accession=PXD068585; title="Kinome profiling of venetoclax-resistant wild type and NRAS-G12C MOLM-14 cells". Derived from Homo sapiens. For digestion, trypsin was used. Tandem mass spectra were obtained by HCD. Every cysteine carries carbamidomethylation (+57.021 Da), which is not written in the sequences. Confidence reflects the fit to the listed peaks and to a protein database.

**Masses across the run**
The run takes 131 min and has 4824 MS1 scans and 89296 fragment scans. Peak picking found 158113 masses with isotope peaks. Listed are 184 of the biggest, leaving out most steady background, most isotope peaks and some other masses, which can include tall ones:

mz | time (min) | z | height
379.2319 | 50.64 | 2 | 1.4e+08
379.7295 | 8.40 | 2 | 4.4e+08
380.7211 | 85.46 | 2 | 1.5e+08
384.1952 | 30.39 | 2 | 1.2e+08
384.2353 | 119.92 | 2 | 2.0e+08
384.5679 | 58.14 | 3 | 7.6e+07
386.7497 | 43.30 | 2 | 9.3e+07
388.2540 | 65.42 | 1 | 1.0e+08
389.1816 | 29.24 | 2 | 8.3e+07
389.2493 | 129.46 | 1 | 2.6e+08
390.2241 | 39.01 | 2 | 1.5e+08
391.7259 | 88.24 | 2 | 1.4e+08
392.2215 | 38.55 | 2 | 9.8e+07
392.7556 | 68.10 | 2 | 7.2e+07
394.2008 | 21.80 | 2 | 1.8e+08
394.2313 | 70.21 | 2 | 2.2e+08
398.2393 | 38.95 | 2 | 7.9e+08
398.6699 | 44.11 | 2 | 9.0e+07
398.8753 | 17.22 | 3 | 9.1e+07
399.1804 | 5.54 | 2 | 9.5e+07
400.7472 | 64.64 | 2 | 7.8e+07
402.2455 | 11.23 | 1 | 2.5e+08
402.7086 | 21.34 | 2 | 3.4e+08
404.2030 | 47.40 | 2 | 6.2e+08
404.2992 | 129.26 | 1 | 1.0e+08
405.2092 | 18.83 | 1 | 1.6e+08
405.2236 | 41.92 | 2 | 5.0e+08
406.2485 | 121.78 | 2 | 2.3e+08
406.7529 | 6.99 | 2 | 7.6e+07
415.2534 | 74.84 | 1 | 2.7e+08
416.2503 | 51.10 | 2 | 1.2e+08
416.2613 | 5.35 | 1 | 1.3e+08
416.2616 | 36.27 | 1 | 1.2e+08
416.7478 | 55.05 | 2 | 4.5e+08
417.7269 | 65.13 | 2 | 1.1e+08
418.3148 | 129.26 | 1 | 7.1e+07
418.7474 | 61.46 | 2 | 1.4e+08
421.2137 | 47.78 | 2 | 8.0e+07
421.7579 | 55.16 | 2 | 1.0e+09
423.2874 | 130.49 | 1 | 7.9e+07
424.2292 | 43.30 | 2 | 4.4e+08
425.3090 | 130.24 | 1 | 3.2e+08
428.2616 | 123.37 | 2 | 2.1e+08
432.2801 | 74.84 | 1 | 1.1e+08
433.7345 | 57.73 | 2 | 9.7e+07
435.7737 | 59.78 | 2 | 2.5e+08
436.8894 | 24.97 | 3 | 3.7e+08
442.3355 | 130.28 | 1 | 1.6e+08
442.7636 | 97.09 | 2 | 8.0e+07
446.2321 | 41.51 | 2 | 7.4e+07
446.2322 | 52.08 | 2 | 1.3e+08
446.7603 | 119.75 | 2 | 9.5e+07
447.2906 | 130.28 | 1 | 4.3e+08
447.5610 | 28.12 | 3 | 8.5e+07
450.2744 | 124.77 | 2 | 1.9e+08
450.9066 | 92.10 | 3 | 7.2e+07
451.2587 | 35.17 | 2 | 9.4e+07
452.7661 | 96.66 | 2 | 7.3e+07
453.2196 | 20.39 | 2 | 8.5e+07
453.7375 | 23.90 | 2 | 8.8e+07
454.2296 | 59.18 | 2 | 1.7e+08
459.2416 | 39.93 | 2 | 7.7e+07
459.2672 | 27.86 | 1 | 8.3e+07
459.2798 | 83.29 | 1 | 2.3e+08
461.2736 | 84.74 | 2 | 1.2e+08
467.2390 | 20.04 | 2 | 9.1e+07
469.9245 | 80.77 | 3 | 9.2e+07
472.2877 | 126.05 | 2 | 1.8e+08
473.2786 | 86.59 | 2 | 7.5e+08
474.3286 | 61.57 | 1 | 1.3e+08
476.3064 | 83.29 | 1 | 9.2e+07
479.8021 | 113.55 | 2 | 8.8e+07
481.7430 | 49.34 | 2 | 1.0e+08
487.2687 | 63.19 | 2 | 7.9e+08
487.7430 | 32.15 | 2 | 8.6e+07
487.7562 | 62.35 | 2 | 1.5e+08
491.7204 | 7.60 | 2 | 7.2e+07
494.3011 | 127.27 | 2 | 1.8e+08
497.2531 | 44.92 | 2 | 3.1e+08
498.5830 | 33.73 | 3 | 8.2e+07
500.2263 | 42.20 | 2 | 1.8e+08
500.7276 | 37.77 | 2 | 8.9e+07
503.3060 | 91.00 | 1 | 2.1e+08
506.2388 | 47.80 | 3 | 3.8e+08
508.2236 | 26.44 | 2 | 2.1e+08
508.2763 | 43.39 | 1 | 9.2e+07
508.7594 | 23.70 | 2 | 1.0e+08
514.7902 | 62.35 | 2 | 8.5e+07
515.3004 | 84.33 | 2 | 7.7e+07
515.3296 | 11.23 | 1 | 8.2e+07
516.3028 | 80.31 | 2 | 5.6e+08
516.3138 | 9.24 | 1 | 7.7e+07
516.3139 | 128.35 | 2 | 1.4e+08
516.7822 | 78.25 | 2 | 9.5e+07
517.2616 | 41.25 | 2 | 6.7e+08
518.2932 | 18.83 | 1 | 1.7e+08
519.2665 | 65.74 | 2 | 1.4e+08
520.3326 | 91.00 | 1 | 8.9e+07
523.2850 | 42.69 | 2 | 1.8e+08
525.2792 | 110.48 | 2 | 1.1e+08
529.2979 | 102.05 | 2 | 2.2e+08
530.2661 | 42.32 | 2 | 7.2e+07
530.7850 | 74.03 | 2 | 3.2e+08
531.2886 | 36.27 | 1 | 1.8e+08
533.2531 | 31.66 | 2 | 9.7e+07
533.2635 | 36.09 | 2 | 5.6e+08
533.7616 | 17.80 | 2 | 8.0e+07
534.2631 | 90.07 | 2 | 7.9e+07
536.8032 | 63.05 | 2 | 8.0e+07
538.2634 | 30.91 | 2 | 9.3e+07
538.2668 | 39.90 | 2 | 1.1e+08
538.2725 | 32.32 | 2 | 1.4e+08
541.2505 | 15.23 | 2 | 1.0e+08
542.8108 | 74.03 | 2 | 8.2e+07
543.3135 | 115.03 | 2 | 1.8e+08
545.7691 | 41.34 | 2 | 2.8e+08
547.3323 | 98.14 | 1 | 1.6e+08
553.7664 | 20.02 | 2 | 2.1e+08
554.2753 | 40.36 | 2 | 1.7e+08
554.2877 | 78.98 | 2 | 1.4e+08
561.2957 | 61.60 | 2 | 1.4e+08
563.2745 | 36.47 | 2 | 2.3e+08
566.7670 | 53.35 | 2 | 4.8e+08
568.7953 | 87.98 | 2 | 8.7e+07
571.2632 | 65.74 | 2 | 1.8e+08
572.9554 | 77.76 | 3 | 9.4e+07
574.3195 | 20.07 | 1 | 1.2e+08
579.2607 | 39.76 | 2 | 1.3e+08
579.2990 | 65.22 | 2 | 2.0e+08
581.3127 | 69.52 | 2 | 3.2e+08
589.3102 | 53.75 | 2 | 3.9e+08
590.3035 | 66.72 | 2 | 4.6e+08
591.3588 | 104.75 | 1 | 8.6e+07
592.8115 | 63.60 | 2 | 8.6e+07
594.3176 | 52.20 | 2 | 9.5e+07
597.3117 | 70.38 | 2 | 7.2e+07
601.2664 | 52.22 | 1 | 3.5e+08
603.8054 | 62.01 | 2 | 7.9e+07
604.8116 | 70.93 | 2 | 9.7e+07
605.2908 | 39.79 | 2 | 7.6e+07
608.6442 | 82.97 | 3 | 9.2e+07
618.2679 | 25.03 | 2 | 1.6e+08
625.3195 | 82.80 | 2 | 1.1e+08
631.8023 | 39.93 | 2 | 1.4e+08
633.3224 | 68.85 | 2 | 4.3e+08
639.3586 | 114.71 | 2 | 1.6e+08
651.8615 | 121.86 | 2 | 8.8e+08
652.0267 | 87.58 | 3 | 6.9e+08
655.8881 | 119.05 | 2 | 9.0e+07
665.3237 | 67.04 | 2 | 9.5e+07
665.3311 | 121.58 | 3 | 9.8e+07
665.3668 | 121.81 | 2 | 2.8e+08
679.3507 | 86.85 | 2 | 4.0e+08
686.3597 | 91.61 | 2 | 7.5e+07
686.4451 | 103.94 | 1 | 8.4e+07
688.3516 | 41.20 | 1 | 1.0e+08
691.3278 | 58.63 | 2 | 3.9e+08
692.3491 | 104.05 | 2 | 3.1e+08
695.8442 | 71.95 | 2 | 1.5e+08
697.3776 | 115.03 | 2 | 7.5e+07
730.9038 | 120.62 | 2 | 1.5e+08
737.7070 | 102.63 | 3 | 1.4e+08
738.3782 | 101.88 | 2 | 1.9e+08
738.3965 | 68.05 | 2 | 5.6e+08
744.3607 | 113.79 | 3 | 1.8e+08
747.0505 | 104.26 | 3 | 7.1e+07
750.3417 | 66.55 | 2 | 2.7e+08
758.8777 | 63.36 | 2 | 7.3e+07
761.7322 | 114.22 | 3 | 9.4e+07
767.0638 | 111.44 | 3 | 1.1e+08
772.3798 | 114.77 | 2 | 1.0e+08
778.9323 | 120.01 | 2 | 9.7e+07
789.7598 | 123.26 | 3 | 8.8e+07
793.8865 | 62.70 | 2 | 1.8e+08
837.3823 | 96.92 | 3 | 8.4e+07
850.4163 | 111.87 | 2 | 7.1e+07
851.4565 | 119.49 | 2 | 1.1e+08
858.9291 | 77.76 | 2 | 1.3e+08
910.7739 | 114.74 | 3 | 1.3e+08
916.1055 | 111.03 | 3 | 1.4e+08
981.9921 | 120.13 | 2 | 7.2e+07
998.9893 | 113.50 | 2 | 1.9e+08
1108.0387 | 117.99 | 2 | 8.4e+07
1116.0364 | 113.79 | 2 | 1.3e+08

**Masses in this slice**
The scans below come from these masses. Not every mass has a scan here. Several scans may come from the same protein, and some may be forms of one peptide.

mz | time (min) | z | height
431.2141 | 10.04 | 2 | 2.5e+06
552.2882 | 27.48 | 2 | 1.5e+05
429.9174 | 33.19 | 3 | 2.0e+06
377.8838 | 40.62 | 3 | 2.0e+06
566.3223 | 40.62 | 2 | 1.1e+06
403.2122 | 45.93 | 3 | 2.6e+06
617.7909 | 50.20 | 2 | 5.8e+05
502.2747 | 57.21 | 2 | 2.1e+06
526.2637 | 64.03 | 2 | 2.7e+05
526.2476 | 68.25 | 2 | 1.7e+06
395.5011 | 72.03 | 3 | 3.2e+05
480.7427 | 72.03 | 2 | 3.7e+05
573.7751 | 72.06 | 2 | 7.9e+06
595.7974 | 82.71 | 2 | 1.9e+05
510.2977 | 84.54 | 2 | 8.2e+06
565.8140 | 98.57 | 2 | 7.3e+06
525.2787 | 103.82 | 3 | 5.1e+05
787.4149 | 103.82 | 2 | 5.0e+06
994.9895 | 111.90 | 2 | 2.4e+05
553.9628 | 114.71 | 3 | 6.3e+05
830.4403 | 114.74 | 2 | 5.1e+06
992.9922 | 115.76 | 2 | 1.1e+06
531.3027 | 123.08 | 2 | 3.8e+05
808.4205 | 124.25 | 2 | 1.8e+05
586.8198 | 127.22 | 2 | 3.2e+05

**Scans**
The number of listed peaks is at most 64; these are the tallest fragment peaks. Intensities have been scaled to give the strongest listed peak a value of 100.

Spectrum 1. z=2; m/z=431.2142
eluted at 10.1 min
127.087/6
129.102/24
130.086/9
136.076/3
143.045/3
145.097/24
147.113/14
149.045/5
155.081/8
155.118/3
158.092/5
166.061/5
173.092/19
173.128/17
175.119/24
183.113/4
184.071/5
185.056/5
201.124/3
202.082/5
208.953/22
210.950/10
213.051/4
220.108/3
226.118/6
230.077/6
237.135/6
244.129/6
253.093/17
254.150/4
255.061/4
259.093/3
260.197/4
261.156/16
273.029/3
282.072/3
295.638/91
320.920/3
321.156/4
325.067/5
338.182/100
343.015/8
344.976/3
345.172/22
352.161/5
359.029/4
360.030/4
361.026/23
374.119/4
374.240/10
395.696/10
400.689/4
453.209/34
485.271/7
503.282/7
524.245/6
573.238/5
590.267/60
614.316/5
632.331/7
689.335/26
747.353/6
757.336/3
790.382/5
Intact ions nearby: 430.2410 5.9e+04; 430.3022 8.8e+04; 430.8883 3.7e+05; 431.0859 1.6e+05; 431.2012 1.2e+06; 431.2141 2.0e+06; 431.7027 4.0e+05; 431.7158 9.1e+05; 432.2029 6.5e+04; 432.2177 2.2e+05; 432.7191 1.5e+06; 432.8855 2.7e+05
Identified fragments:
| m/z | ion |
|---|---|
| 175.119 | y1 +R |
| 338.182 | y2 +Y |
| 453.209 | y3 +D |
| 590.267 | y4 +H |
| 295.638 | y4²⁺ |
| 689.335 | y5 +V |
| 345.172 | y5²⁺ |
| 790.382 | y6 +T |
| 395.696 | y6²⁺ |
| 173.092 | b2 +AT |
| 524.245 | b5 +VHD |
| 158.092 | y1-NH3 |
| 321.156 | y2-NH3 |
| 573.238 | y4-NH3 |
| 155.081 | b2-H2O |
| 254.150 | b3-H2O |
| 145.097 | a2 |
| 173.128 | internal TV-CO |
| 183.113 | internal TV-H2O |
| 201.124 | internal TV |
| 237.135 | internal VH |
| 253.093 | internal HD |
| 352.161 | internal VHD |
| 136.076 | imm(Y) |
Assignment: ATVHDYR 99%
Protein: Proto-oncogene tyrosine-protein kinase receptor Ret (RET, P07949)

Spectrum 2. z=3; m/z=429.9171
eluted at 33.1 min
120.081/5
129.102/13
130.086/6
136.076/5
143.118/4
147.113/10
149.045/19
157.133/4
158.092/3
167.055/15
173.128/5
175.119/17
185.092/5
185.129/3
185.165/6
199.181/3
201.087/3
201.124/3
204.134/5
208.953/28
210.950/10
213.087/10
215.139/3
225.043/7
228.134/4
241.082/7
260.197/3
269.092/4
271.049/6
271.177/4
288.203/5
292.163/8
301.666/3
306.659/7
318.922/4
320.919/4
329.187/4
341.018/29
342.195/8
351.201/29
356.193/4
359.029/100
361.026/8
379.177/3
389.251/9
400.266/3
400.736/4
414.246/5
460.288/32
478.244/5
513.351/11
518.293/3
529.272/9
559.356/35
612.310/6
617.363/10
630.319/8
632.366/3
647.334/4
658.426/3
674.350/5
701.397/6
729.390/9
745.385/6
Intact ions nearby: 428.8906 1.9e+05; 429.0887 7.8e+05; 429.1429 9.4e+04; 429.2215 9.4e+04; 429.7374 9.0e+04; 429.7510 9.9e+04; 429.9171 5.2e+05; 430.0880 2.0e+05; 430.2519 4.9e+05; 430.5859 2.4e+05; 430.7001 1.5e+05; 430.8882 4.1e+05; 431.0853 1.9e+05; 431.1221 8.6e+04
Identified fragments:
| m/z | ion |
|---|---|
| 175.119 | y1 +R |
| 288.203 | y2 +L |
| 389.251 | y3 +T |
| 460.288 | y4 +A |
| 559.356 | y5 +V |
| 658.426 | y6 +V |
| 414.246 | b3 +RKE |
| 529.272 | b4 +D |
| 630.319 | b5 +T |
| 729.390 | b6 +V |
| 158.092 | y1-NH3 |
| 271.177 | y2-NH3 |
| 612.310 | b5-H2O |
| 306.659 | b5-H2O²⁺ |
| 356.193 | b6-H2O²⁺ |
| 701.397 | a6 |
Assignment: RKEDTVVATLR 99%
Protein: Proto-oncogene tyrosine-protein kinase receptor Ret (RET, P07949)

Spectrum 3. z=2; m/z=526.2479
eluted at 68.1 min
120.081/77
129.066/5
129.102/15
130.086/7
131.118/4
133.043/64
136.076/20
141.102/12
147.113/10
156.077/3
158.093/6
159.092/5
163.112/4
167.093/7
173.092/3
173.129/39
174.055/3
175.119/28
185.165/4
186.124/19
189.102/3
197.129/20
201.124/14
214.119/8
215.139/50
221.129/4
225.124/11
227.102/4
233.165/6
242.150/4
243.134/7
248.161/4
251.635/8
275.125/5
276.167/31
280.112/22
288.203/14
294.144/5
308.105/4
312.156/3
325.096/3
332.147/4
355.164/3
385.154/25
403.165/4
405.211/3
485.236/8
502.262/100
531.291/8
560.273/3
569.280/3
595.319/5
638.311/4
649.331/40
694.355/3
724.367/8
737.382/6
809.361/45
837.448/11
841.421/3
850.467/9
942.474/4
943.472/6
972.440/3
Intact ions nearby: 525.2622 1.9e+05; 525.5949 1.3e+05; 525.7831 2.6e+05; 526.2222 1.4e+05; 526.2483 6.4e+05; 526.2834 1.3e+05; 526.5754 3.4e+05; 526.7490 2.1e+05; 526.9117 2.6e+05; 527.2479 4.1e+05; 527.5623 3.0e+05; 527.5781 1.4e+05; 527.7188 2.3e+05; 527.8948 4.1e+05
Identified fragments:
| m/z | ion |
|---|---|
| 175.119 | y1 +R |
| 276.167 | y2 +T |
| 405.211 | y3 +E |
| 502.262 | y4 +P |
| 251.635 | y4²⁺ |
| 649.331 | y5 +F |
| 809.361 | y6 +C |
| 243.134 | b2 +EL |
| 403.165 | b3 +C |
| 158.093 | y1-NH3 |
| 485.236 | y4-NH3 |
| 225.124 | b2-H2O |
| 385.154 | b3-H2O |
| 215.139 | a2 |
| 227.102 | internal PE |
| 280.112 | internal CF-CO |
| 308.105 | internal CF |
| 120.081 | imm(F) |
| 133.043 | imm(C(cam)) |
Assignment: ELCFPETR 99%
Protein: Proto-oncogene tyrosine-protein kinase receptor Ret (RET, P07949)

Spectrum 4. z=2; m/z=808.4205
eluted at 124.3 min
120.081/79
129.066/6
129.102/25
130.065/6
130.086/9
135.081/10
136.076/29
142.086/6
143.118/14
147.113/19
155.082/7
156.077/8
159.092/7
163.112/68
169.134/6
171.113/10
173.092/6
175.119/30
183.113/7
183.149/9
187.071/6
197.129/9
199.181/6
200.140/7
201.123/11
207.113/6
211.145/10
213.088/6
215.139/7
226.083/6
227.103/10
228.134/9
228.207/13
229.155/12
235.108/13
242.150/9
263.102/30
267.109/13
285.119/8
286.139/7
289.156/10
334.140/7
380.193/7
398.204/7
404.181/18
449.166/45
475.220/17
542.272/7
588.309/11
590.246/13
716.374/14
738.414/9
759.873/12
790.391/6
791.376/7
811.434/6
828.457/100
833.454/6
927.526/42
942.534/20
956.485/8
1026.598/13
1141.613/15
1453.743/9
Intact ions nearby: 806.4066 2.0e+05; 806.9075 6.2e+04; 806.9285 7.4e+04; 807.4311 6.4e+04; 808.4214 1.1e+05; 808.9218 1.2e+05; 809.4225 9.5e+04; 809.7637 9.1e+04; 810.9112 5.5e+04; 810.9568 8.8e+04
Identified fragments:
| m/z | ion |
|---|---|
| 175.119 | y1 +R |
| 828.457 | y8 |
| 927.526 | y9 +V |
| 1026.598 | y10 +V |
| 1141.613 | y11 +D |
| 142.086 | b1 +[+42.0106]-V |
| 289.156 | b2 +F |
| 404.181 | b3 +D |
| 475.220 | b4 +A |
| 590.246 | b5 +D |
| 811.434 | y8-NH3 |
| 286.139 | internal ADV |
| 334.140 | internal FDA |
| 449.166 | internal FDAD |
| 120.081 | imm(F) |
Assignment: [+42.0106]-VFDADVVPASGELVR 90%
Protein: Proto-oncogene tyrosine-protein kinase receptor Ret (RET, P07949)

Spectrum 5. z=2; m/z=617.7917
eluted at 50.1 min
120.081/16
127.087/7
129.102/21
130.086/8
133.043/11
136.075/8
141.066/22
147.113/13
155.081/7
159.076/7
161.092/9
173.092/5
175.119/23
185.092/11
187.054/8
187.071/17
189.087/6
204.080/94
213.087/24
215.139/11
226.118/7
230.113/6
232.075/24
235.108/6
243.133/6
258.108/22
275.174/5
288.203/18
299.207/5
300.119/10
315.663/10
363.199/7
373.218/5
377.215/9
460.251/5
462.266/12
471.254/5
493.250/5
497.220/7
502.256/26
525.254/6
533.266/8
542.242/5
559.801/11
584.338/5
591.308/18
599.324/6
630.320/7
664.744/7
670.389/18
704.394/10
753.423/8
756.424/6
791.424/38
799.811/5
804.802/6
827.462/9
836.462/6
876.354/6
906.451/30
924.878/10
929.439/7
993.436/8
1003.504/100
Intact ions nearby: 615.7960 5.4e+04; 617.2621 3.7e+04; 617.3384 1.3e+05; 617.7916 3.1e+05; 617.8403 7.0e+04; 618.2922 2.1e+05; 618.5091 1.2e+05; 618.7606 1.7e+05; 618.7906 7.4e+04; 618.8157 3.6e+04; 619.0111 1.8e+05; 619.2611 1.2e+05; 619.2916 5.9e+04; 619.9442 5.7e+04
Identified fragments:
| m/z | ion |
|---|---|
| 175.119 | y1 +R |
| 363.199 | y3 +ST |
| 462.266 | y4 +V |
| 591.308 | y5 +E |
| 704.394 | y6 +L |
| 791.424 | y7 +S |
| 906.451 | y8 +D |
| 1003.504 | y9 +P |
| 502.256 | y9²⁺ |
| 232.075 | b2 +CA |
| 493.250 | y9-H2O²⁺ |
| 133.043 | a1 |
| 204.080 | a2 |
| 161.092 | internal ST-CO |
| 185.092 | internal PD-CO |
| 189.087 | internal ST |
| 213.087 | internal PD |
| 215.139 | internal LE-CO |
| 243.133 | internal LE |
| 300.119 | internal PDS |
| 542.242 | internal PDSLE |
Assignment: CAPDSLEVSTR 99%
Protein: Proto-oncogene tyrosine-protein kinase receptor Ret (RET, P07949)

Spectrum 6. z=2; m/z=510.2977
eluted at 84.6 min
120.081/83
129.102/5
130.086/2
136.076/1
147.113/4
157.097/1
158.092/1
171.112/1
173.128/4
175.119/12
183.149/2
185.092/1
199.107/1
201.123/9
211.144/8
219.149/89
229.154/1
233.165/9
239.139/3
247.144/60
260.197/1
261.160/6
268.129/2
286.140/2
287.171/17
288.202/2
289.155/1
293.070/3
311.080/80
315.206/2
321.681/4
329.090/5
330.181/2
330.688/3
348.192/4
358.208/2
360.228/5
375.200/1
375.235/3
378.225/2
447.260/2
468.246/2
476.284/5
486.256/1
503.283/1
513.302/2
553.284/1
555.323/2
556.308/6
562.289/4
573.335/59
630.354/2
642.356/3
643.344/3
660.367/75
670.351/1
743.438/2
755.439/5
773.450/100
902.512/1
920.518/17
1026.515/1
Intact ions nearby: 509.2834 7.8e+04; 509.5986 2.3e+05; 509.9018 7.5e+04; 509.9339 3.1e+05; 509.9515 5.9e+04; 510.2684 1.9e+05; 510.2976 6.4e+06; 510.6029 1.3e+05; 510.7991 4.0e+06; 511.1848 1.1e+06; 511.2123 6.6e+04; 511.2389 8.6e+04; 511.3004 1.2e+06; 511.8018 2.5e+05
Identified fragments:
| m/z | ion |
|---|---|
| 175.119 | y1 +R |
| 288.202 | y2 +L |
| 375.235 | y3 +S |
| 476.284 | y4 +T |
| 573.335 | y5 +P |
| 287.171 | y5²⁺ |
| 660.367 | y6 +S |
| 330.688 | y6²⁺ |
| 773.450 | y7 +L |
| 920.518 | y8 +F |
| 247.144 | b2 +VF |
| 360.228 | b3 +L |
| 447.260 | b4 +S |
| 158.092 | y1-NH3 |
| 358.208 | y3-NH3 |
| 555.323 | y5-H2O |
| 556.308 | y5-NH3 |
| 642.356 | y6-H2O |
| 643.344 | y6-NH3 |
| 321.681 | y6-H2O²⁺ |
| 755.439 | y7-H2O |
| 378.225 | y7-H2O²⁺ |
| 902.512 | y8-H2O |
| 219.149 | a2 |
| 157.097 | internal SP-CO |
| 171.112 | internal PT-CO |
| 173.128 | internal LS-CO |
| 185.092 | internal SP |
| 199.107 | internal PT |
| 201.123 | internal LS |
| 233.165 | internal FL-CO |
| 261.160 | internal FL |
| 268.129 | internal SPT-H2O |
| 286.140 | internal SPT |
| 330.181 | internal FLS-H2O |
| 348.192 | internal FLS |
| 120.081 | imm(F) |
Assignment: VFLSPTSLR 99%
Protein: Proto-oncogene tyrosine-protein kinase receptor Ret (RET, P07949)

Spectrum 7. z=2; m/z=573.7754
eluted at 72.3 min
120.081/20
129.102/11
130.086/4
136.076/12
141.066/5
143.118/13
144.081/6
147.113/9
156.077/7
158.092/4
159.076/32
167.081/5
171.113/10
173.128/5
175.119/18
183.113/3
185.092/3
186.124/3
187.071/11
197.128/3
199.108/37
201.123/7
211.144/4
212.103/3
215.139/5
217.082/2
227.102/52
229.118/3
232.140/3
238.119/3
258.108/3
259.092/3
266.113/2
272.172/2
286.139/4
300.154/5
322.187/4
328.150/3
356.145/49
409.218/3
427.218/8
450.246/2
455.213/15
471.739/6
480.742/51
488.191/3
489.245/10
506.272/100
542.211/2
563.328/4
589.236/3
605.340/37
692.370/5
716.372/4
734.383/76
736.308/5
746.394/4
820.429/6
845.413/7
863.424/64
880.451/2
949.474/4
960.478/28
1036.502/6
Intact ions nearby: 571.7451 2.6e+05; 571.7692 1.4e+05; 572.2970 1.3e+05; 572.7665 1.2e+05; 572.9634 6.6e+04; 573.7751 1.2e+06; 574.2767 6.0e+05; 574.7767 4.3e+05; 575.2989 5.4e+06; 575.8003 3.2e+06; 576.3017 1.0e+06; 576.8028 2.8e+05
Identified fragments:
| m/z | ion |
|---|---|
| 175.119 | y1 +R |
| 322.187 | y2 +F |
| 409.218 | y3 +S |
| 506.272 | y4 +P |
| 605.340 | y5 +V |
| 734.383 | y6 +E |
| 863.424 | y7 +E |
| 960.478 | y8 +P |
| 480.742 | y8²⁺ |
| 187.071 | b2 +DA |
| 542.211 | b5 +PEE |
| 158.092 | y1-NH3 |
| 489.245 | y4-NH3 |
| 716.372 | y6-H2O |
| 845.413 | y7-H2O |
| 471.739 | y8-H2O²⁺ |
| 266.113 | b3-H2O |
| 159.076 | a2 |
| 167.081 | internal PS-H2O |
| 185.092 | internal PS |
| 197.128 | internal VP |
| 199.108 | internal PE-CO |
| 201.123 | internal EV-CO |
| 227.102 | internal PE |
| 229.118 | internal EV |
| 259.092 | internal EE |
| 356.145 | internal PEE |
| 455.213 | internal PEEV |
| 120.081 | imm(F) |
Assignment: DAPEEVPSFR 99%
Protein: Proto-oncogene tyrosine-protein kinase receptor Ret (RET, P07949)

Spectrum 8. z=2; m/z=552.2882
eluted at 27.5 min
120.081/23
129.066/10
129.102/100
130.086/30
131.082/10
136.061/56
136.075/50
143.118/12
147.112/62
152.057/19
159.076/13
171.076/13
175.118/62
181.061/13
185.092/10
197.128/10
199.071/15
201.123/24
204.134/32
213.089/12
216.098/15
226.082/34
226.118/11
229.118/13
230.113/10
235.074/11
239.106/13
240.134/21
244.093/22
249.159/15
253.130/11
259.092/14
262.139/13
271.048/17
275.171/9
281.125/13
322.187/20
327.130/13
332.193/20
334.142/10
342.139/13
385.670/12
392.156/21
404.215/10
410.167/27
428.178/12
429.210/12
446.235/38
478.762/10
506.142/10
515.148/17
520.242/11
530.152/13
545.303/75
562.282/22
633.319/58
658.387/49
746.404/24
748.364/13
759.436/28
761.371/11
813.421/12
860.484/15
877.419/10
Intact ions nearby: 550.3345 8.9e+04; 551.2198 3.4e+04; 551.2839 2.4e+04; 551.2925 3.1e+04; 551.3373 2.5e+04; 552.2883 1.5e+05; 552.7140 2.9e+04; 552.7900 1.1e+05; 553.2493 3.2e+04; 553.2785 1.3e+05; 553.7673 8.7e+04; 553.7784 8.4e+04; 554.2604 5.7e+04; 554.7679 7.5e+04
Identified fragments:
| m/z | ion |
|---|---|
| 175.118 | y1 +R |
| 545.303 | y4 +ELQ |
| 658.387 | y5 +L |
| 759.436 | y6 +T |
| 230.113 | b2 +QT |
| 213.089 | b2-NH3 |
| 327.130 | b3-H2O |
| 428.178 | b4-H2O |
Assignment: QTDTLELQR 98%
Protein: Isoform 3 of Voltage-gated potassium channel subunit beta-2 (KCNAB2, Q13303-3)

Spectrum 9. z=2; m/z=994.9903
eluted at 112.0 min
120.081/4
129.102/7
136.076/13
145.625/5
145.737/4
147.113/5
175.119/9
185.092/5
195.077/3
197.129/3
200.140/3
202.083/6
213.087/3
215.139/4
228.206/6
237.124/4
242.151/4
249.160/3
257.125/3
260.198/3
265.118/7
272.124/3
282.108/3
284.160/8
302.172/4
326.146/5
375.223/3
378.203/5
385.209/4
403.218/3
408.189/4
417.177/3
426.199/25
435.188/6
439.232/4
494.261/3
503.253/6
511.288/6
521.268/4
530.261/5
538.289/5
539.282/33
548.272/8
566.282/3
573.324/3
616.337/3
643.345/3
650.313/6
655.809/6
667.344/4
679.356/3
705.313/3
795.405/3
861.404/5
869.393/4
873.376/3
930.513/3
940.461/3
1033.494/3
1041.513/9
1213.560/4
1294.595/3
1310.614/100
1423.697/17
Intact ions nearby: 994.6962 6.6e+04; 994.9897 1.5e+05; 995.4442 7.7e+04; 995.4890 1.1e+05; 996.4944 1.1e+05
Identified fragments:
| m/z | ion |
|---|---|
| 175.119 | y1 +R |
| 940.461 | y7 |
| 1041.513 | y8 +T |
| 1213.560 | y10 +GD |
| 655.809 | y11²⁺ +P |
| 1423.697 | y12 +L |
| 265.118 | b2 +YT |
| 566.282 | b5 +STL |
| 435.188 | b4-H2O |
| 548.272 | b5-H2O |
| 237.124 | a2 |
| 538.289 | a5 |
| 197.129 | internal TL-H2O |
| 215.139 | internal TL |
| 257.125 | internal QQ |
| 284.160 | internal STL-H2O |
| 302.172 | internal STL |
| 403.218 | internal TSTL |
| 120.081 | imm(F) |
| 136.076 | imm(Y) |
Assignment: YTSTLLPGDTW[+3.9949]AQQTFR 85%; else anything else 15%
Protein: Proto-oncogene tyrosine-protein kinase receptor Ret (RET, P07949)

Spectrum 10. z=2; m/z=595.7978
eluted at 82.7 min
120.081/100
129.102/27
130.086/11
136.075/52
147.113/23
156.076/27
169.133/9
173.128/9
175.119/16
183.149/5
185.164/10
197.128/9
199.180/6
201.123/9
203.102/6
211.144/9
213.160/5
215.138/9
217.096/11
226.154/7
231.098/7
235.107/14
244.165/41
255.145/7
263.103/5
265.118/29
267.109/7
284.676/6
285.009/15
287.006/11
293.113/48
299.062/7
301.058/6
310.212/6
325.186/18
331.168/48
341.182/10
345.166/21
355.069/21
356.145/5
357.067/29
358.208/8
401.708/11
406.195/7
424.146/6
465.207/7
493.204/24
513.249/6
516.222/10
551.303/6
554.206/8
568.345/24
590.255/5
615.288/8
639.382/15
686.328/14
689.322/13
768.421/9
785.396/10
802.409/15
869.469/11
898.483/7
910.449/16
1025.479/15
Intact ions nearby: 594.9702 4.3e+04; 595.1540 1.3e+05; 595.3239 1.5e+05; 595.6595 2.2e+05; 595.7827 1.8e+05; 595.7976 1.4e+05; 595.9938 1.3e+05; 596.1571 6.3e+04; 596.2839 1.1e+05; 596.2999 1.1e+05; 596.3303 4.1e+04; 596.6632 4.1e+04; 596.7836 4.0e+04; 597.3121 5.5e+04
Identified fragments:
| m/z | ion |
|---|---|
| 156.076 | y1 +H |
| 255.145 | y2 +V |
| 516.222 | y4 +CT |
| 615.288 | y5 +V |
| 686.328 | y6 +A |
| 785.396 | y7 +V |
| 898.483 | y8 +L |
| 293.113 | b2 +YE |
| 406.195 | b3 +L |
| 265.118 | a2 |
| 136.075 | imm(Y) |
Assignment: YELVAVCTVH 99%
Protein: Proto-oncogene tyrosine-protein kinase receptor Ret (RET, P07949)

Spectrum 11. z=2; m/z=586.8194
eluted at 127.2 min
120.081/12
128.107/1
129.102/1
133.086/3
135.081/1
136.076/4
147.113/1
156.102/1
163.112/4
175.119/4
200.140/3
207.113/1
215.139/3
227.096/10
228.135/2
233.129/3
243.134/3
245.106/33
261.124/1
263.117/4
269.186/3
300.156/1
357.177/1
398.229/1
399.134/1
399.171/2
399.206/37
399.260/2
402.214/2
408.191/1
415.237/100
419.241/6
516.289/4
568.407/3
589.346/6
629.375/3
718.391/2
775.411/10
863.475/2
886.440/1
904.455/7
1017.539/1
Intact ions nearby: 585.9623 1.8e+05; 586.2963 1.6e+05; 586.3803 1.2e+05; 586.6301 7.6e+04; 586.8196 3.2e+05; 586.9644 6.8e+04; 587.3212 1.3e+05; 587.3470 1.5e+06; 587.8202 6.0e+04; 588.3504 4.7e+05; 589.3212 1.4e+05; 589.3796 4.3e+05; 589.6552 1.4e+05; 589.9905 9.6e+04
Identified fragments:
| m/z | ion |
|---|---|
| 175.119 | y1 +R |
| 419.241 | y3 +PF |
| 589.346 | y5 +GL |
| 718.391 | y6 +E |
| 775.411 | y7 +G |
| 904.455 | y8 +E |
| 1017.539 | y9 +L |
| 156.102 | b1 +[+42.0106]-L |
| 269.186 | b2 +L |
| 398.229 | b3 +E |
| 402.214 | y3-NH3 |
| 886.440 | y8-H2O |
| 128.107 | a1 |
| 120.081 | imm(F) |
Assignment: [+42.0106]-LLEGEGLPFR 90%
Protein: Proto-oncogene tyrosine-protein kinase receptor Ret (RET, P07949)

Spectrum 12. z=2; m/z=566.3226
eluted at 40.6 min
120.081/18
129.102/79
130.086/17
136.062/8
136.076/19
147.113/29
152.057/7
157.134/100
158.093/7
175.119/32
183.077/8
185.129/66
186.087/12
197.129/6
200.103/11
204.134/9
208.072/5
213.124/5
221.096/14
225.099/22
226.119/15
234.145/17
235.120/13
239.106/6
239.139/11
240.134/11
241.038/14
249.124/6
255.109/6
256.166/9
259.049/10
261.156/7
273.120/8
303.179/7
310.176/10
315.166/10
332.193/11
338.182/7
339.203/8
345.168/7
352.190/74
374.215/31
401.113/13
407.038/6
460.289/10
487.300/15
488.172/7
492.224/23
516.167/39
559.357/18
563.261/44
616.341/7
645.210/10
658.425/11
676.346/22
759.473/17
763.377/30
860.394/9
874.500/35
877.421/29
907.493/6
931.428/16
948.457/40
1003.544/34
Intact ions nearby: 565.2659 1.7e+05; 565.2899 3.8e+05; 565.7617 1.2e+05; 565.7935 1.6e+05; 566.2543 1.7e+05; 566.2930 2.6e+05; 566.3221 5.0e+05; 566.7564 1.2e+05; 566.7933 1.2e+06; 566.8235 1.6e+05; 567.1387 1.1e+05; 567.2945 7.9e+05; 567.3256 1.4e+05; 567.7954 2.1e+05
Relative to scan 2, the neutral mass is about 156.10 Da lighter. Shared peaks include that scan's y1, y4, y5 and y6.
Identified fragments:
| m/z | ion |
|---|---|
| 175.119 | y1 +R |
| 460.289 | y4 +ATL |
| 559.357 | y5 +V |
| 658.425 | y6 +V |
| 759.473 | y7 +T |
| 874.500 | y8 +D |
| 1003.544 | y9 +E |
| 158.093 | y1-NH3 |
| 240.134 | b2-H2O |
Assignment: KEDTVVATLR 90%
Protein: Proto-oncogene tyrosine-protein kinase receptor Ret (RET, P07949)

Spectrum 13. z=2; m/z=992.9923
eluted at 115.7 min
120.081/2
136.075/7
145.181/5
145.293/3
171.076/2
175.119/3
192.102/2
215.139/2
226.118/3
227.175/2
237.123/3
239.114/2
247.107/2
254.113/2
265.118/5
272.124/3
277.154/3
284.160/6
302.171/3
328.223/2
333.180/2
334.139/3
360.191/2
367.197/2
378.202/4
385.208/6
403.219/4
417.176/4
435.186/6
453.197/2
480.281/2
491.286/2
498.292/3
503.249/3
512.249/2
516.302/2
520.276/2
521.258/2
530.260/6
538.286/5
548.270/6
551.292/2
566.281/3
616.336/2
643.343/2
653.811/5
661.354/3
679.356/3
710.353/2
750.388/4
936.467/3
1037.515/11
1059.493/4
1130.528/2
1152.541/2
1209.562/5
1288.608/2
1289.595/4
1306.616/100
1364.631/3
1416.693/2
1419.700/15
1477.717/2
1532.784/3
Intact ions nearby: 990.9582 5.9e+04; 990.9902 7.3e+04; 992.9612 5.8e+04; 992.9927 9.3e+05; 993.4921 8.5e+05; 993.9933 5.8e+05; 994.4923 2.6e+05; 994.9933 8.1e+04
Compared with scan 9, this peptide measures about 4.00 Da lighter. Shared peaks include that scan's b2, b5 and y1. Shifted by that mass, divided by the ion's charge: scan 9's y7 to 936.467, y8 to 1037.515, y10 to 1209.562, y11²⁺ to 653.811, y12 to 1419.700.
Identified fragments:
| m/z | ion |
|---|---|
| 175.119 | y1 +R |
| 551.292 | y4 +QTF |
| 750.388 | y6 +AQ |
| 936.467 | y7 +W |
| 1037.515 | y8 +T |
| 1152.541 | y9 +D |
| 1209.562 | y10 +G |
| 653.811 | y11²⁺ +P |
| 1419.700 | y12 +L |
| 710.353 | y12²⁺ |
| 1532.784 | y13 +L |
| 265.118 | b2 +YT |
| 453.197 | b4 +ST |
| 566.281 | b5 +L |
| 1289.595 | y11-NH3 |
| 247.107 | b2-H2O |
| 334.139 | b3-H2O |
| 435.186 | b4-H2O |
| 548.270 | b5-H2O |
| 661.354 | b6-H2O |
| 1288.608 | b12-H2O |
| 237.123 | a2 |
| 538.286 | a5 |
| 215.139 | internal TL |
| 227.175 | internal LL |
| 284.160 | internal STL-H2O |
| 302.171 | internal STL |
| 328.223 | internal TLL |
| 403.219 | internal TSTL |
| 120.081 | imm(F) |
| 136.075 | imm(Y) |
Assignment: YTSTLLPGDTWAQQTFR 99%
Protein: Proto-oncogene tyrosine-protein kinase receptor Ret (RET, P07949)
Likely also present: VLAPQISFAPEIASEEER, charge 2, m/z 993.51; its peaks: y9 1059.493, y10 1130.528, y12 1364.631, y13 1477.717

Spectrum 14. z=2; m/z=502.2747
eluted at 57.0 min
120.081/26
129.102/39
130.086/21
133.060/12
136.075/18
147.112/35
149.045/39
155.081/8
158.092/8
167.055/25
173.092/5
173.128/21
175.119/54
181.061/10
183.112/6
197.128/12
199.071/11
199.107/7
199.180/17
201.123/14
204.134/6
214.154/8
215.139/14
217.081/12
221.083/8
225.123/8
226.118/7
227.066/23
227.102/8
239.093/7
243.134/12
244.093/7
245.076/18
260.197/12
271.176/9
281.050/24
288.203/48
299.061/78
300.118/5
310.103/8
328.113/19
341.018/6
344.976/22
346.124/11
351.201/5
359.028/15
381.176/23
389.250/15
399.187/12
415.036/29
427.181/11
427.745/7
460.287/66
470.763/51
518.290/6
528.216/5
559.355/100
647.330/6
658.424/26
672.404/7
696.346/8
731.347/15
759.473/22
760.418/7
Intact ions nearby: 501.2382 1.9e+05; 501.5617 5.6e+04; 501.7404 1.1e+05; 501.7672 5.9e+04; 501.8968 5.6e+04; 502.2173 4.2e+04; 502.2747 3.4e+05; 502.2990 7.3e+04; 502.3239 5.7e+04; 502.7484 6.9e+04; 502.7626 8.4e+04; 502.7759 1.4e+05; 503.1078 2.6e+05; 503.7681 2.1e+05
Compared with scan 12, the neutral mass is about 128.10 Da lighter. The peaks in common include that scan's y1, y4, y5, y6 and y7.
Identified fragments:
| m/z | ion |
|---|---|
| 175.119 | y1 +R |
| 288.203 | y2 +L |
| 389.250 | y3 +T |
| 460.287 | y4 +A |
| 559.355 | y5 +V |
| 658.424 | y6 +V |
| 759.473 | y7 +T |
| 245.076 | b2 +ED |
| 346.124 | b3 +T |
| 158.092 | y1-NH3 |
| 271.176 | y2-NH3 |
| 227.066 | b2-H2O |
| 328.113 | b3-H2O |
| 427.181 | b4-H2O |
| 217.081 | a2 |
Assignment: EDTVVATLR 99%
Protein: Proto-oncogene tyrosine-protein kinase receptor Ret (RET, P07949)

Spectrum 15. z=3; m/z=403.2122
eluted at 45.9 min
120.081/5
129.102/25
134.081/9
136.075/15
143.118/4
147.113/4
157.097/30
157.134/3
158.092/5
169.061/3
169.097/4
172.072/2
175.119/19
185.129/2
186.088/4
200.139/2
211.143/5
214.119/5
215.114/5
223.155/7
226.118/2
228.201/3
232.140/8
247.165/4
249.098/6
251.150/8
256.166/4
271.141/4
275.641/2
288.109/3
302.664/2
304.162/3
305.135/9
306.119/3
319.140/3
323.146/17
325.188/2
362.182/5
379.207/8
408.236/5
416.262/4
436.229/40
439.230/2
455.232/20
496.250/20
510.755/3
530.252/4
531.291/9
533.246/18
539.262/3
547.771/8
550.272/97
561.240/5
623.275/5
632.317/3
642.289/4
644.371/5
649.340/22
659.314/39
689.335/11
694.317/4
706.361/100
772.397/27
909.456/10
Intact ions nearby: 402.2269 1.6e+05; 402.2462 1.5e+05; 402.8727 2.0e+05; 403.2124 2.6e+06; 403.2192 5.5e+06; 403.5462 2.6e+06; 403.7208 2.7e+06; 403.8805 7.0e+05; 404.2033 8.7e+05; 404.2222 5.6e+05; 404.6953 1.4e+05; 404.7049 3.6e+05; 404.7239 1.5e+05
Identified fragments:
| m/z | ion |
|---|---|
| 175.119 | y1 +R |
| 439.230 | y3 +TY |
| 496.250 | y4 +G |
| 659.314 | y5 +Y |
| 772.397 | y6 +L |
| 909.456 | y7 +H |
| 455.232 | y7²⁺ |
| 547.771 | y9²⁺ +GQ |
| 436.229 | b4 |
| 158.092 | y1-NH3 |
| 642.289 | y5-NH3 |
| 539.262 | y9-NH3²⁺ |
| 143.118 | a2 |
| 408.236 | a4 |
| 323.146 | internal GQH |
| 136.075 | imm(Y) |
Assignment: LGQHLYGTYR 99%
Protein: Proto-oncogene tyrosine-protein kinase receptor Ret (RET, P07949)
Likely also present: VGVNGFGR, charge 2, m/z 403.22; its peaks: b2 157.097, y2 232.140, b3 256.166, y3 379.207, y5 550.272, y6 649.340, y7 706.361

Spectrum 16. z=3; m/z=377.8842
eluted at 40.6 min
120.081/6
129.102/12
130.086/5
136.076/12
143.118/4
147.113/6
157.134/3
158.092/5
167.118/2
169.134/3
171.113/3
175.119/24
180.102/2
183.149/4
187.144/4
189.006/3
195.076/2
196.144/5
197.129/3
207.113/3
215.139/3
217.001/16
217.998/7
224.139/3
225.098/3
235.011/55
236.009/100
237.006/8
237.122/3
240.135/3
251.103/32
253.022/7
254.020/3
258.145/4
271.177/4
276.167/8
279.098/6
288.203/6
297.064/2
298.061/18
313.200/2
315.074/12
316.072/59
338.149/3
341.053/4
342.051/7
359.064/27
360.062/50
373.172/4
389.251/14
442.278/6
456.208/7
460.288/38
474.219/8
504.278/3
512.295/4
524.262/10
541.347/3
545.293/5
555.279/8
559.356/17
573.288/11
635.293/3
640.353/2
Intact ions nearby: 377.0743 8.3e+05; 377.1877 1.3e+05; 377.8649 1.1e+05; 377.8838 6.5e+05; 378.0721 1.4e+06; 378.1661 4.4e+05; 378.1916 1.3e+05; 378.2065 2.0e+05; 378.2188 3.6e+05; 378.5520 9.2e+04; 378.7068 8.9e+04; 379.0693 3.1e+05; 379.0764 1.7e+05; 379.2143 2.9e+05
Same neutral mass as scan 12, at another charge and at about the same time. Shared peaks include that scan's y1, y4 and y5.
Identified fragments:
| m/z | ion |
|---|---|
| 175.119 | y1 +R |
| 288.203 | y2 +L |
| 389.251 | y3 +T |
| 460.288 | y4 +A |
| 559.356 | y5 +V |
| 258.145 | b2 +KE |
| 373.172 | b3 +D |
| 474.219 | b4 +T |
| 573.288 | b5 +V |
| 158.092 | y1-NH3 |
| 271.177 | y2-NH3 |
| 442.278 | y4-H2O |
| 541.347 | y5-H2O |
| 240.135 | b2-H2O |
| 456.208 | b4-H2O |
| 555.279 | b5-H2O |
| 545.293 | a5 |
Assignment: KEDTVVATLR 99%
Protein: Proto-oncogene tyrosine-protein kinase receptor Ret (RET, P07949)

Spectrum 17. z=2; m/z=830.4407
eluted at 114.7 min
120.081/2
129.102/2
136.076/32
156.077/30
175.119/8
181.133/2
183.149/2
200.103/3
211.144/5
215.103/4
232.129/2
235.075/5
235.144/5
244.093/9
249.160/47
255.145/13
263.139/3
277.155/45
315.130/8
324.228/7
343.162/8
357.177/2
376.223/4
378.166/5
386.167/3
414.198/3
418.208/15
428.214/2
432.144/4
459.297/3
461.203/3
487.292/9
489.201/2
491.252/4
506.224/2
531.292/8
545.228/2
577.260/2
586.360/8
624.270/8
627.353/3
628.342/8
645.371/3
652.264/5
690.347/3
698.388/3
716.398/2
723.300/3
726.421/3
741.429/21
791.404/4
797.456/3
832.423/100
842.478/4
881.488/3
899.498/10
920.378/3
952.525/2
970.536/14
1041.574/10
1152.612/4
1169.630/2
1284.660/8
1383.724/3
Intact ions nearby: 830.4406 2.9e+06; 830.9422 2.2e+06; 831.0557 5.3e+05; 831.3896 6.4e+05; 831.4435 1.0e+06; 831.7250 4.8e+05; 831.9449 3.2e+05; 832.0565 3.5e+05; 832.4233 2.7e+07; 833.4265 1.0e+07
Identified fragments:
| m/z | ion |
|---|---|
| 156.077 | y1 +H |
| 255.145 | y2 +V |
| 418.208 | y3 +Y |
| 531.292 | y4 +L |
| 741.429 | y6 +PL |
| 842.478 | y7 +T |
| 899.498 | y8 +G |
| 970.536 | y9 +A |
| 1041.574 | y10 +A |
| 1169.630 | y11 +Q |
| 1284.660 | y12 +D |
| 1383.724 | y13 +V |
| 277.155 | b2 +LY |
| 376.223 | b3 +V |
| 491.252 | b4 +D |
| 690.347 | b6 +QA |
| 881.488 | y8-H2O |
| 952.525 | y9-H2O |
| 1152.612 | y11-NH3 |
| 249.160 | a2 |
| 183.149 | internal PL-CO |
| 200.103 | internal QA |
| 211.144 | internal PL |
| 215.103 | internal VD |
| 235.144 | internal YV-CO |
| 244.093 | internal DQ |
| 263.139 | internal YV |
| 315.130 | internal DQA |
| 324.228 | internal PLL |
| 343.162 | internal VDQ |
| 378.166 | internal YVD |
| 386.167 | internal DQAA |
| 414.198 | internal VDQA |
| 487.292 | internal PLLY |
| 506.224 | internal YVDQ |
| 586.360 | internal PLLYV |
| 136.076 | imm(Y) |
Assignment: LYVDQAAGTPLLYVH 99%
Protein: Proto-oncogene tyrosine-protein kinase receptor Ret (RET, P07949)

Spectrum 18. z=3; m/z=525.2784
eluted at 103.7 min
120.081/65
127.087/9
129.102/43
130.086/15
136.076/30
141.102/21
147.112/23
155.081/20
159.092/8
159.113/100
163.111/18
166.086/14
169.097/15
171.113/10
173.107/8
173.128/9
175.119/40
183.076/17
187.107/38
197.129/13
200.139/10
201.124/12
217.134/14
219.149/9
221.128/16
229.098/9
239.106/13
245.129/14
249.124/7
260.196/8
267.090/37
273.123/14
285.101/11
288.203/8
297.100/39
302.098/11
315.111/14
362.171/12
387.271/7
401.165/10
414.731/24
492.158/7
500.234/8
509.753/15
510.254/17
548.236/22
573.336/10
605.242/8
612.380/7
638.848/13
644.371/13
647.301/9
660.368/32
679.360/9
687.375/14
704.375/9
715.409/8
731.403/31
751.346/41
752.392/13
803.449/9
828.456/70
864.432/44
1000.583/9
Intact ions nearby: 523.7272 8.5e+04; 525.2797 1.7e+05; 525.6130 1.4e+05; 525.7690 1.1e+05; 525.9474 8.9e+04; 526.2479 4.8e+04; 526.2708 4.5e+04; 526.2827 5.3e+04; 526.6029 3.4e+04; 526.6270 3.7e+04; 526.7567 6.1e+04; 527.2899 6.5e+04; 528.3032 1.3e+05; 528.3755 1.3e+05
Compared with scan 4, this peptide measures about 42.01 Da lighter. Recurring here: that scan's y1 and y8. Moved by the same mass: scan 4's b3 to 362.171, b5 to 548.236.
Identified fragments:
| m/z | ion |
|---|---|
| 175.119 | y1 +R |
| 387.271 | y3 +LV |
| 573.336 | y5 +GE |
| 660.368 | y6 +S |
| 731.403 | y7 +A |
| 828.456 | y8 +P |
| 414.731 | y8²⁺ |
| 362.171 | b3 +VFD |
| 548.236 | b5 +AD |
| 647.301 | b6 +V |
| 219.149 | a2 |
| 302.098 | internal DAD |
| 401.165 | internal DADV |
| 120.081 | imm(F) |
Assignment: VFDADVVPASGELVR 99%
Protein: Proto-oncogene tyrosine-protein kinase receptor Ret (RET, P07949)

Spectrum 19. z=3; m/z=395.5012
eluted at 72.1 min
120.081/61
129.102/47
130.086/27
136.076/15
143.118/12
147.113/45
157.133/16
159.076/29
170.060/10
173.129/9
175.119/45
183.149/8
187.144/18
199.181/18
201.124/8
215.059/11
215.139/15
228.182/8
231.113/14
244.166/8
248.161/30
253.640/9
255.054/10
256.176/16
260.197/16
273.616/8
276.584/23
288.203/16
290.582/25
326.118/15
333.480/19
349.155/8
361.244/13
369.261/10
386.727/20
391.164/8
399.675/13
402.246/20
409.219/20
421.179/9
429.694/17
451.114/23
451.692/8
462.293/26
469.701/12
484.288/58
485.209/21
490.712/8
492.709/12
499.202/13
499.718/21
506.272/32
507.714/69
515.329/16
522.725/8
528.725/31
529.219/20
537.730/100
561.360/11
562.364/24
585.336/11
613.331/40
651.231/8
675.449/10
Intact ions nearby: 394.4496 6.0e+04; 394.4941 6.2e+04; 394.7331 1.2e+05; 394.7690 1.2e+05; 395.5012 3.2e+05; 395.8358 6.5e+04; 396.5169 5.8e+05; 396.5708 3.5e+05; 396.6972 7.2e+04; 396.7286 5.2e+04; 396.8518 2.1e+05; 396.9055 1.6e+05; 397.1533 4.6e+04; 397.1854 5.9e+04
Identified fragments:
| m/z | ion |
|---|---|
| 175.119 | y1 +R |
| 409.219 | y3 +SF |
| 506.272 | y4 +P |
| 253.640 | y4²⁺ |
| 499.718 | y8²⁺ |
| 333.480 | y8³⁺ |
| 490.712 | y8-H2O²⁺ |
| 159.076 | a2 |
| 120.081 | imm(F) |
Assignment: DAPEEVPSFR with a calcium ion in place of two protons (+37.947 Da) (unlocalised) 40%; else anything else 60%
Protein: Proto-oncogene tyrosine-protein kinase receptor Ret (RET, P07949), if the peptide is right

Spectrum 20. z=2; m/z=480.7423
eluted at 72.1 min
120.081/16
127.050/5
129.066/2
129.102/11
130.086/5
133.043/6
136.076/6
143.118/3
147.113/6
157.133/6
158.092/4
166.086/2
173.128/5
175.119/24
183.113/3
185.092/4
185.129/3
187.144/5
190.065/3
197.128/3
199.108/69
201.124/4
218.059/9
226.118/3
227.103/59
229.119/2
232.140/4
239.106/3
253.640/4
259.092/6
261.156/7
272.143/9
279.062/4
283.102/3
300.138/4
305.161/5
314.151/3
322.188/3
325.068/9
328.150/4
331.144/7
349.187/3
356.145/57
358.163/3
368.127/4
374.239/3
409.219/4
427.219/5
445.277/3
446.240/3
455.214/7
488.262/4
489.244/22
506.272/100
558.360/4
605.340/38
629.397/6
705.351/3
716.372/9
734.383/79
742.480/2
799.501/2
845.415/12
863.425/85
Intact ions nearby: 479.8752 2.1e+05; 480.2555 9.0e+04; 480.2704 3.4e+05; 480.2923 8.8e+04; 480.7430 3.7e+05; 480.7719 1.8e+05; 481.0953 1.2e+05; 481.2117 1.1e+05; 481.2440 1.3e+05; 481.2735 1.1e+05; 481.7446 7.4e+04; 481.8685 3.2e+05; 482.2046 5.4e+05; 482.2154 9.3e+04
Compared with scan 7, this peptide measures about 186.07 Da lighter. The two peak together, so the shorter may have broken off the longer in the ion source. Recurring here: scan 7's y1, y2, y3, y4, y5, y6 and y7. Moved by the same mass: that scan's b5 to 356.145 (b3 here).
Identified fragments:
| m/z | ion |
|---|---|
| 175.119 | y1 +R |
| 322.188 | y2 +F |
| 409.219 | y3 +S |
| 506.272 | y4 +P |
| 253.640 | y4²⁺ |
| 605.340 | y5 +V |
| 734.383 | y6 +E |
| 863.425 | y7 +E |
| 227.103 | b2 +PE |
| 356.145 | b3 +E |
| 455.214 | b4 +V |
| 158.092 | y1-NH3 |
| 305.161 | y2-NH3 |
| 488.262 | y4-H2O |
| 489.244 | y4-NH3 |
| 716.372 | y6-H2O |
| 845.415 | y7-H2O |
| 199.108 | a2 |
| 328.150 | a3 |
| 427.219 | a4 |
| 185.092 | internal PS |
| 197.128 | internal VP |
| 201.124 | internal EV-CO |
| 229.119 | internal EV |
| 259.092 | internal EE |
| 358.163 | internal EEV |
| 120.081 | imm(F) |
Assignment: PEEVPSFR 99%
Protein: Proto-oncogene tyrosine-protein kinase receptor Ret (RET, P07949)

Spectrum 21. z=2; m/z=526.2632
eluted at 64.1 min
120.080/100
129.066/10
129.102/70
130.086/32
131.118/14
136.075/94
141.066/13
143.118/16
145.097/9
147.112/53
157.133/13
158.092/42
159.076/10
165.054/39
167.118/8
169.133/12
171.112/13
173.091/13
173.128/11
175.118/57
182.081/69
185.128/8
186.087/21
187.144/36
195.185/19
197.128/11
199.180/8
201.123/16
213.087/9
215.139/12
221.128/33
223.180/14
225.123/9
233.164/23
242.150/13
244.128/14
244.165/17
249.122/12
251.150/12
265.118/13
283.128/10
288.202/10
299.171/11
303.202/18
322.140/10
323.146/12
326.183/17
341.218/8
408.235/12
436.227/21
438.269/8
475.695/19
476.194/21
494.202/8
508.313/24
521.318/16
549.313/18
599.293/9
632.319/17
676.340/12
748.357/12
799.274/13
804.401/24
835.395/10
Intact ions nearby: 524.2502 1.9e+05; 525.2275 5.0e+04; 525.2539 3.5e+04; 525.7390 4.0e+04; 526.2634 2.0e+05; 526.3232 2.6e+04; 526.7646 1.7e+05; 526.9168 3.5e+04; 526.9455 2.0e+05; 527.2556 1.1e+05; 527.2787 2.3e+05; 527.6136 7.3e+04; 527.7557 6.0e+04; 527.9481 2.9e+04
Identified fragments:
| m/z | ion |
|---|---|
| 182.081 | y1 +Y |
| 283.128 | y2 +T |
| 171.112 | b2 +LG |
| 299.171 | b3 +Q |
| 436.227 | b4 +H |
| 549.313 | b5 +L |
| 265.118 | y2-H2O |
| 322.140 | y3-H2O |
| 143.118 | a2 |
| 408.235 | a4 |
| 521.318 | a5 |
| 323.146 | internal GQH |
| 136.075 | imm(Y) |
Assignment: LGQHLYGTY 99%
Protein: Proto-oncogene tyrosine-protein kinase receptor Ret (RET, P07949)

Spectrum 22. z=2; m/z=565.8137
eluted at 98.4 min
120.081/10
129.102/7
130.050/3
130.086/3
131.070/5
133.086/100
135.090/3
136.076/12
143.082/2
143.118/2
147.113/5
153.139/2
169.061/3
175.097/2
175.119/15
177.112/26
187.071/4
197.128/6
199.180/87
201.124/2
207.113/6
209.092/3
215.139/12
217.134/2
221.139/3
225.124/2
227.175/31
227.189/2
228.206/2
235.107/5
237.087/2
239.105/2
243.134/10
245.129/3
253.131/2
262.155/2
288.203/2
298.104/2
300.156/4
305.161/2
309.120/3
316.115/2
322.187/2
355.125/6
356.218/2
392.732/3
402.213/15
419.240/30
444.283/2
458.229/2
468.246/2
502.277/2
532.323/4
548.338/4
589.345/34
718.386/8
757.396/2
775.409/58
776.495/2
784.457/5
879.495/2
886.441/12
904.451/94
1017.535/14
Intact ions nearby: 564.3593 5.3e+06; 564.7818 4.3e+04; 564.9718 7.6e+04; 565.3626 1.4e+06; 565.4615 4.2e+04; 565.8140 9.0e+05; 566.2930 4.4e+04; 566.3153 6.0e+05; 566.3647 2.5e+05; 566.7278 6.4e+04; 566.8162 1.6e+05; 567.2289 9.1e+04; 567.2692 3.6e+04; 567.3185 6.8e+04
Against scan 11, this peptide measures about 42.01 Da lighter. Recurring here: that scan's y1, y3, y5, y6, y7, y8 and y9. Moved by the same mass: that scan's b2 to 227.175, b3 to 356.218.
Identified fragments:
| m/z | ion |
|---|---|
| 175.119 | y1 +R |
| 322.187 | y2 +F |
| 419.240 | y3 +P |
| 532.323 | y4 +L |
| 589.345 | y5 +G |
| 718.386 | y6 +E |
| 775.409 | y7 +G |
| 904.451 | y8 +E |
| 1017.535 | y9 +L |
| 227.175 | b2 +LL |
| 356.218 | b3 +E |
| 305.161 | y2-NH3 |
| 402.213 | y3-NH3 |
| 757.396 | y7-H2O |
| 886.441 | y8-H2O |
| 199.180 | a2 |
| 169.061 | internal EG-H2O |
| 187.071 | internal EG |
| 215.139 | internal LE-CO |
| 217.134 | internal PF-CO |
| 225.124 | internal LE-H2O |
| 243.134 | internal LE |
| 245.129 | internal PF |
| 298.104 | internal EGE-H2O |
| 300.156 | internal LEG |
| 316.115 | internal EGE |
| 120.081 | imm(F) |
Assignment: LLEGEGLPFR 99%
Protein: Proto-oncogene tyrosine-protein kinase receptor Ret (RET, P07949)

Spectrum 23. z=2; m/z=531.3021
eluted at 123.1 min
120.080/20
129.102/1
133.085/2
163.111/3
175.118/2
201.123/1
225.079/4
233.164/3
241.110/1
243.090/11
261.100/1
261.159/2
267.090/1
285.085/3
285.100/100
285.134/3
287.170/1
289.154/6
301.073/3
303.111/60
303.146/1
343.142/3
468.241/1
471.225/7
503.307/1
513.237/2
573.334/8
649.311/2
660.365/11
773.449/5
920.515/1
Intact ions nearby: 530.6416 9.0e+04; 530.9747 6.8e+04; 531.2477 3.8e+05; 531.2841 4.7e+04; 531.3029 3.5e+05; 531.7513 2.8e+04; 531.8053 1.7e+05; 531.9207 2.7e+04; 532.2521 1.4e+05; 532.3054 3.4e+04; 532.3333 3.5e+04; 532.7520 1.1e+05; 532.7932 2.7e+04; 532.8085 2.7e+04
Relative to scan 6, this peptide measures about 42.01 Da heavier. The peaks in common include that scan's y1, y5, y5²⁺, y6, y7 and y8. Shifted by that mass: scan 6's b2 to 289.154.
Identified fragments:
| m/z | ion |
|---|---|
| 175.118 | y1 +R |
| 573.334 | y5 |
| 287.170 | y5²⁺ |
| 660.365 | y6 +S |
| 773.449 | y7 +L |
| 920.515 | y8 +F |
| 289.154 | b2 +[+42.0106]-VF |
| 261.159 | a2 |
| 120.080 | imm(F) |
Assignment: [+42.0106]-VFLSPTSLR 90%
Protein: Proto-oncogene tyrosine-protein kinase receptor Ret (RET, P07949)

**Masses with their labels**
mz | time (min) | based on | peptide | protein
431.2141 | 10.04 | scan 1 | ATVHDYR | RET
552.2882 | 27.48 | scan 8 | QTDTLELQR | KCNAB2
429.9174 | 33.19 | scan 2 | RKEDTVVATLR | RET
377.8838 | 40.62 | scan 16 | KEDTVVATLR | RET
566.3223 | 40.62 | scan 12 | KEDTVVATLR | RET
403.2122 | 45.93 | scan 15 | LGQHLYGTYR | RET
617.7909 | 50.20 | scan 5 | CAPDSLEVSTR | RET
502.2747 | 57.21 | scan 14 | EDTVVATLR | RET
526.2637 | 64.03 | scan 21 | LGQHLYGTY | RET
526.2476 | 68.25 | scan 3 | ELCFPETR | RET
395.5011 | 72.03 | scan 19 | DAPEEVPSFR with a calcium ion in place of two protons (+37.947 Da); the site is not settled (only a guess) | RET, if the peptide is right
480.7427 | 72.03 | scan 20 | PEEVPSFR | RET
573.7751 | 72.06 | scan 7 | DAPEEVPSFR | RET
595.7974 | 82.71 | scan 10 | YELVAVCTVH | RET
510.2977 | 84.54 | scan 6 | VFLSPTSLR | RET
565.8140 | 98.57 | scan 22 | LLEGEGLPFR | RET
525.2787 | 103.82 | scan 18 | VFDADVVPASGELVR | RET
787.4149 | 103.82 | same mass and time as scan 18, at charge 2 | VFDADVVPASGELVR | RET
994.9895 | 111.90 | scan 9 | YTSTLLPGDTW[+3.9949]AQQTFR | RET
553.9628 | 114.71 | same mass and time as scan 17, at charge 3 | LYVDQAAGTPLLYVH | RET
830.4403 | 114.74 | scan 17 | LYVDQAAGTPLLYVH | RET
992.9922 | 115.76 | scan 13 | YTSTLLPGDTWAQQTFR | RET
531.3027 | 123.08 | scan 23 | [+42.0106]-VFLSPTSLR | RET
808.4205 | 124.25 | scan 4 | [+42.0106]-VFDADVVPASGELVR | RET
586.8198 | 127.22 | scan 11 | [+42.0106]-LLEGEGLPFR | RET

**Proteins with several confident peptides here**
- Scans 1, 2, 3, 4, 5, 6, 7, 9, 10, 11, 12, 13, 14, 15, 16, 17, 18, 20, 21, 22 and 23: 16 peptides of Proto-oncogene tyrosine-protein kinase receptor Ret (RET, P07949). These scans cover residues 40-54, 58-77, 125-133, 164-171, 206-226, 237-246, 287-312, 314-330 and 349-355 of its 1114 residues. Scan 19 may belong here too.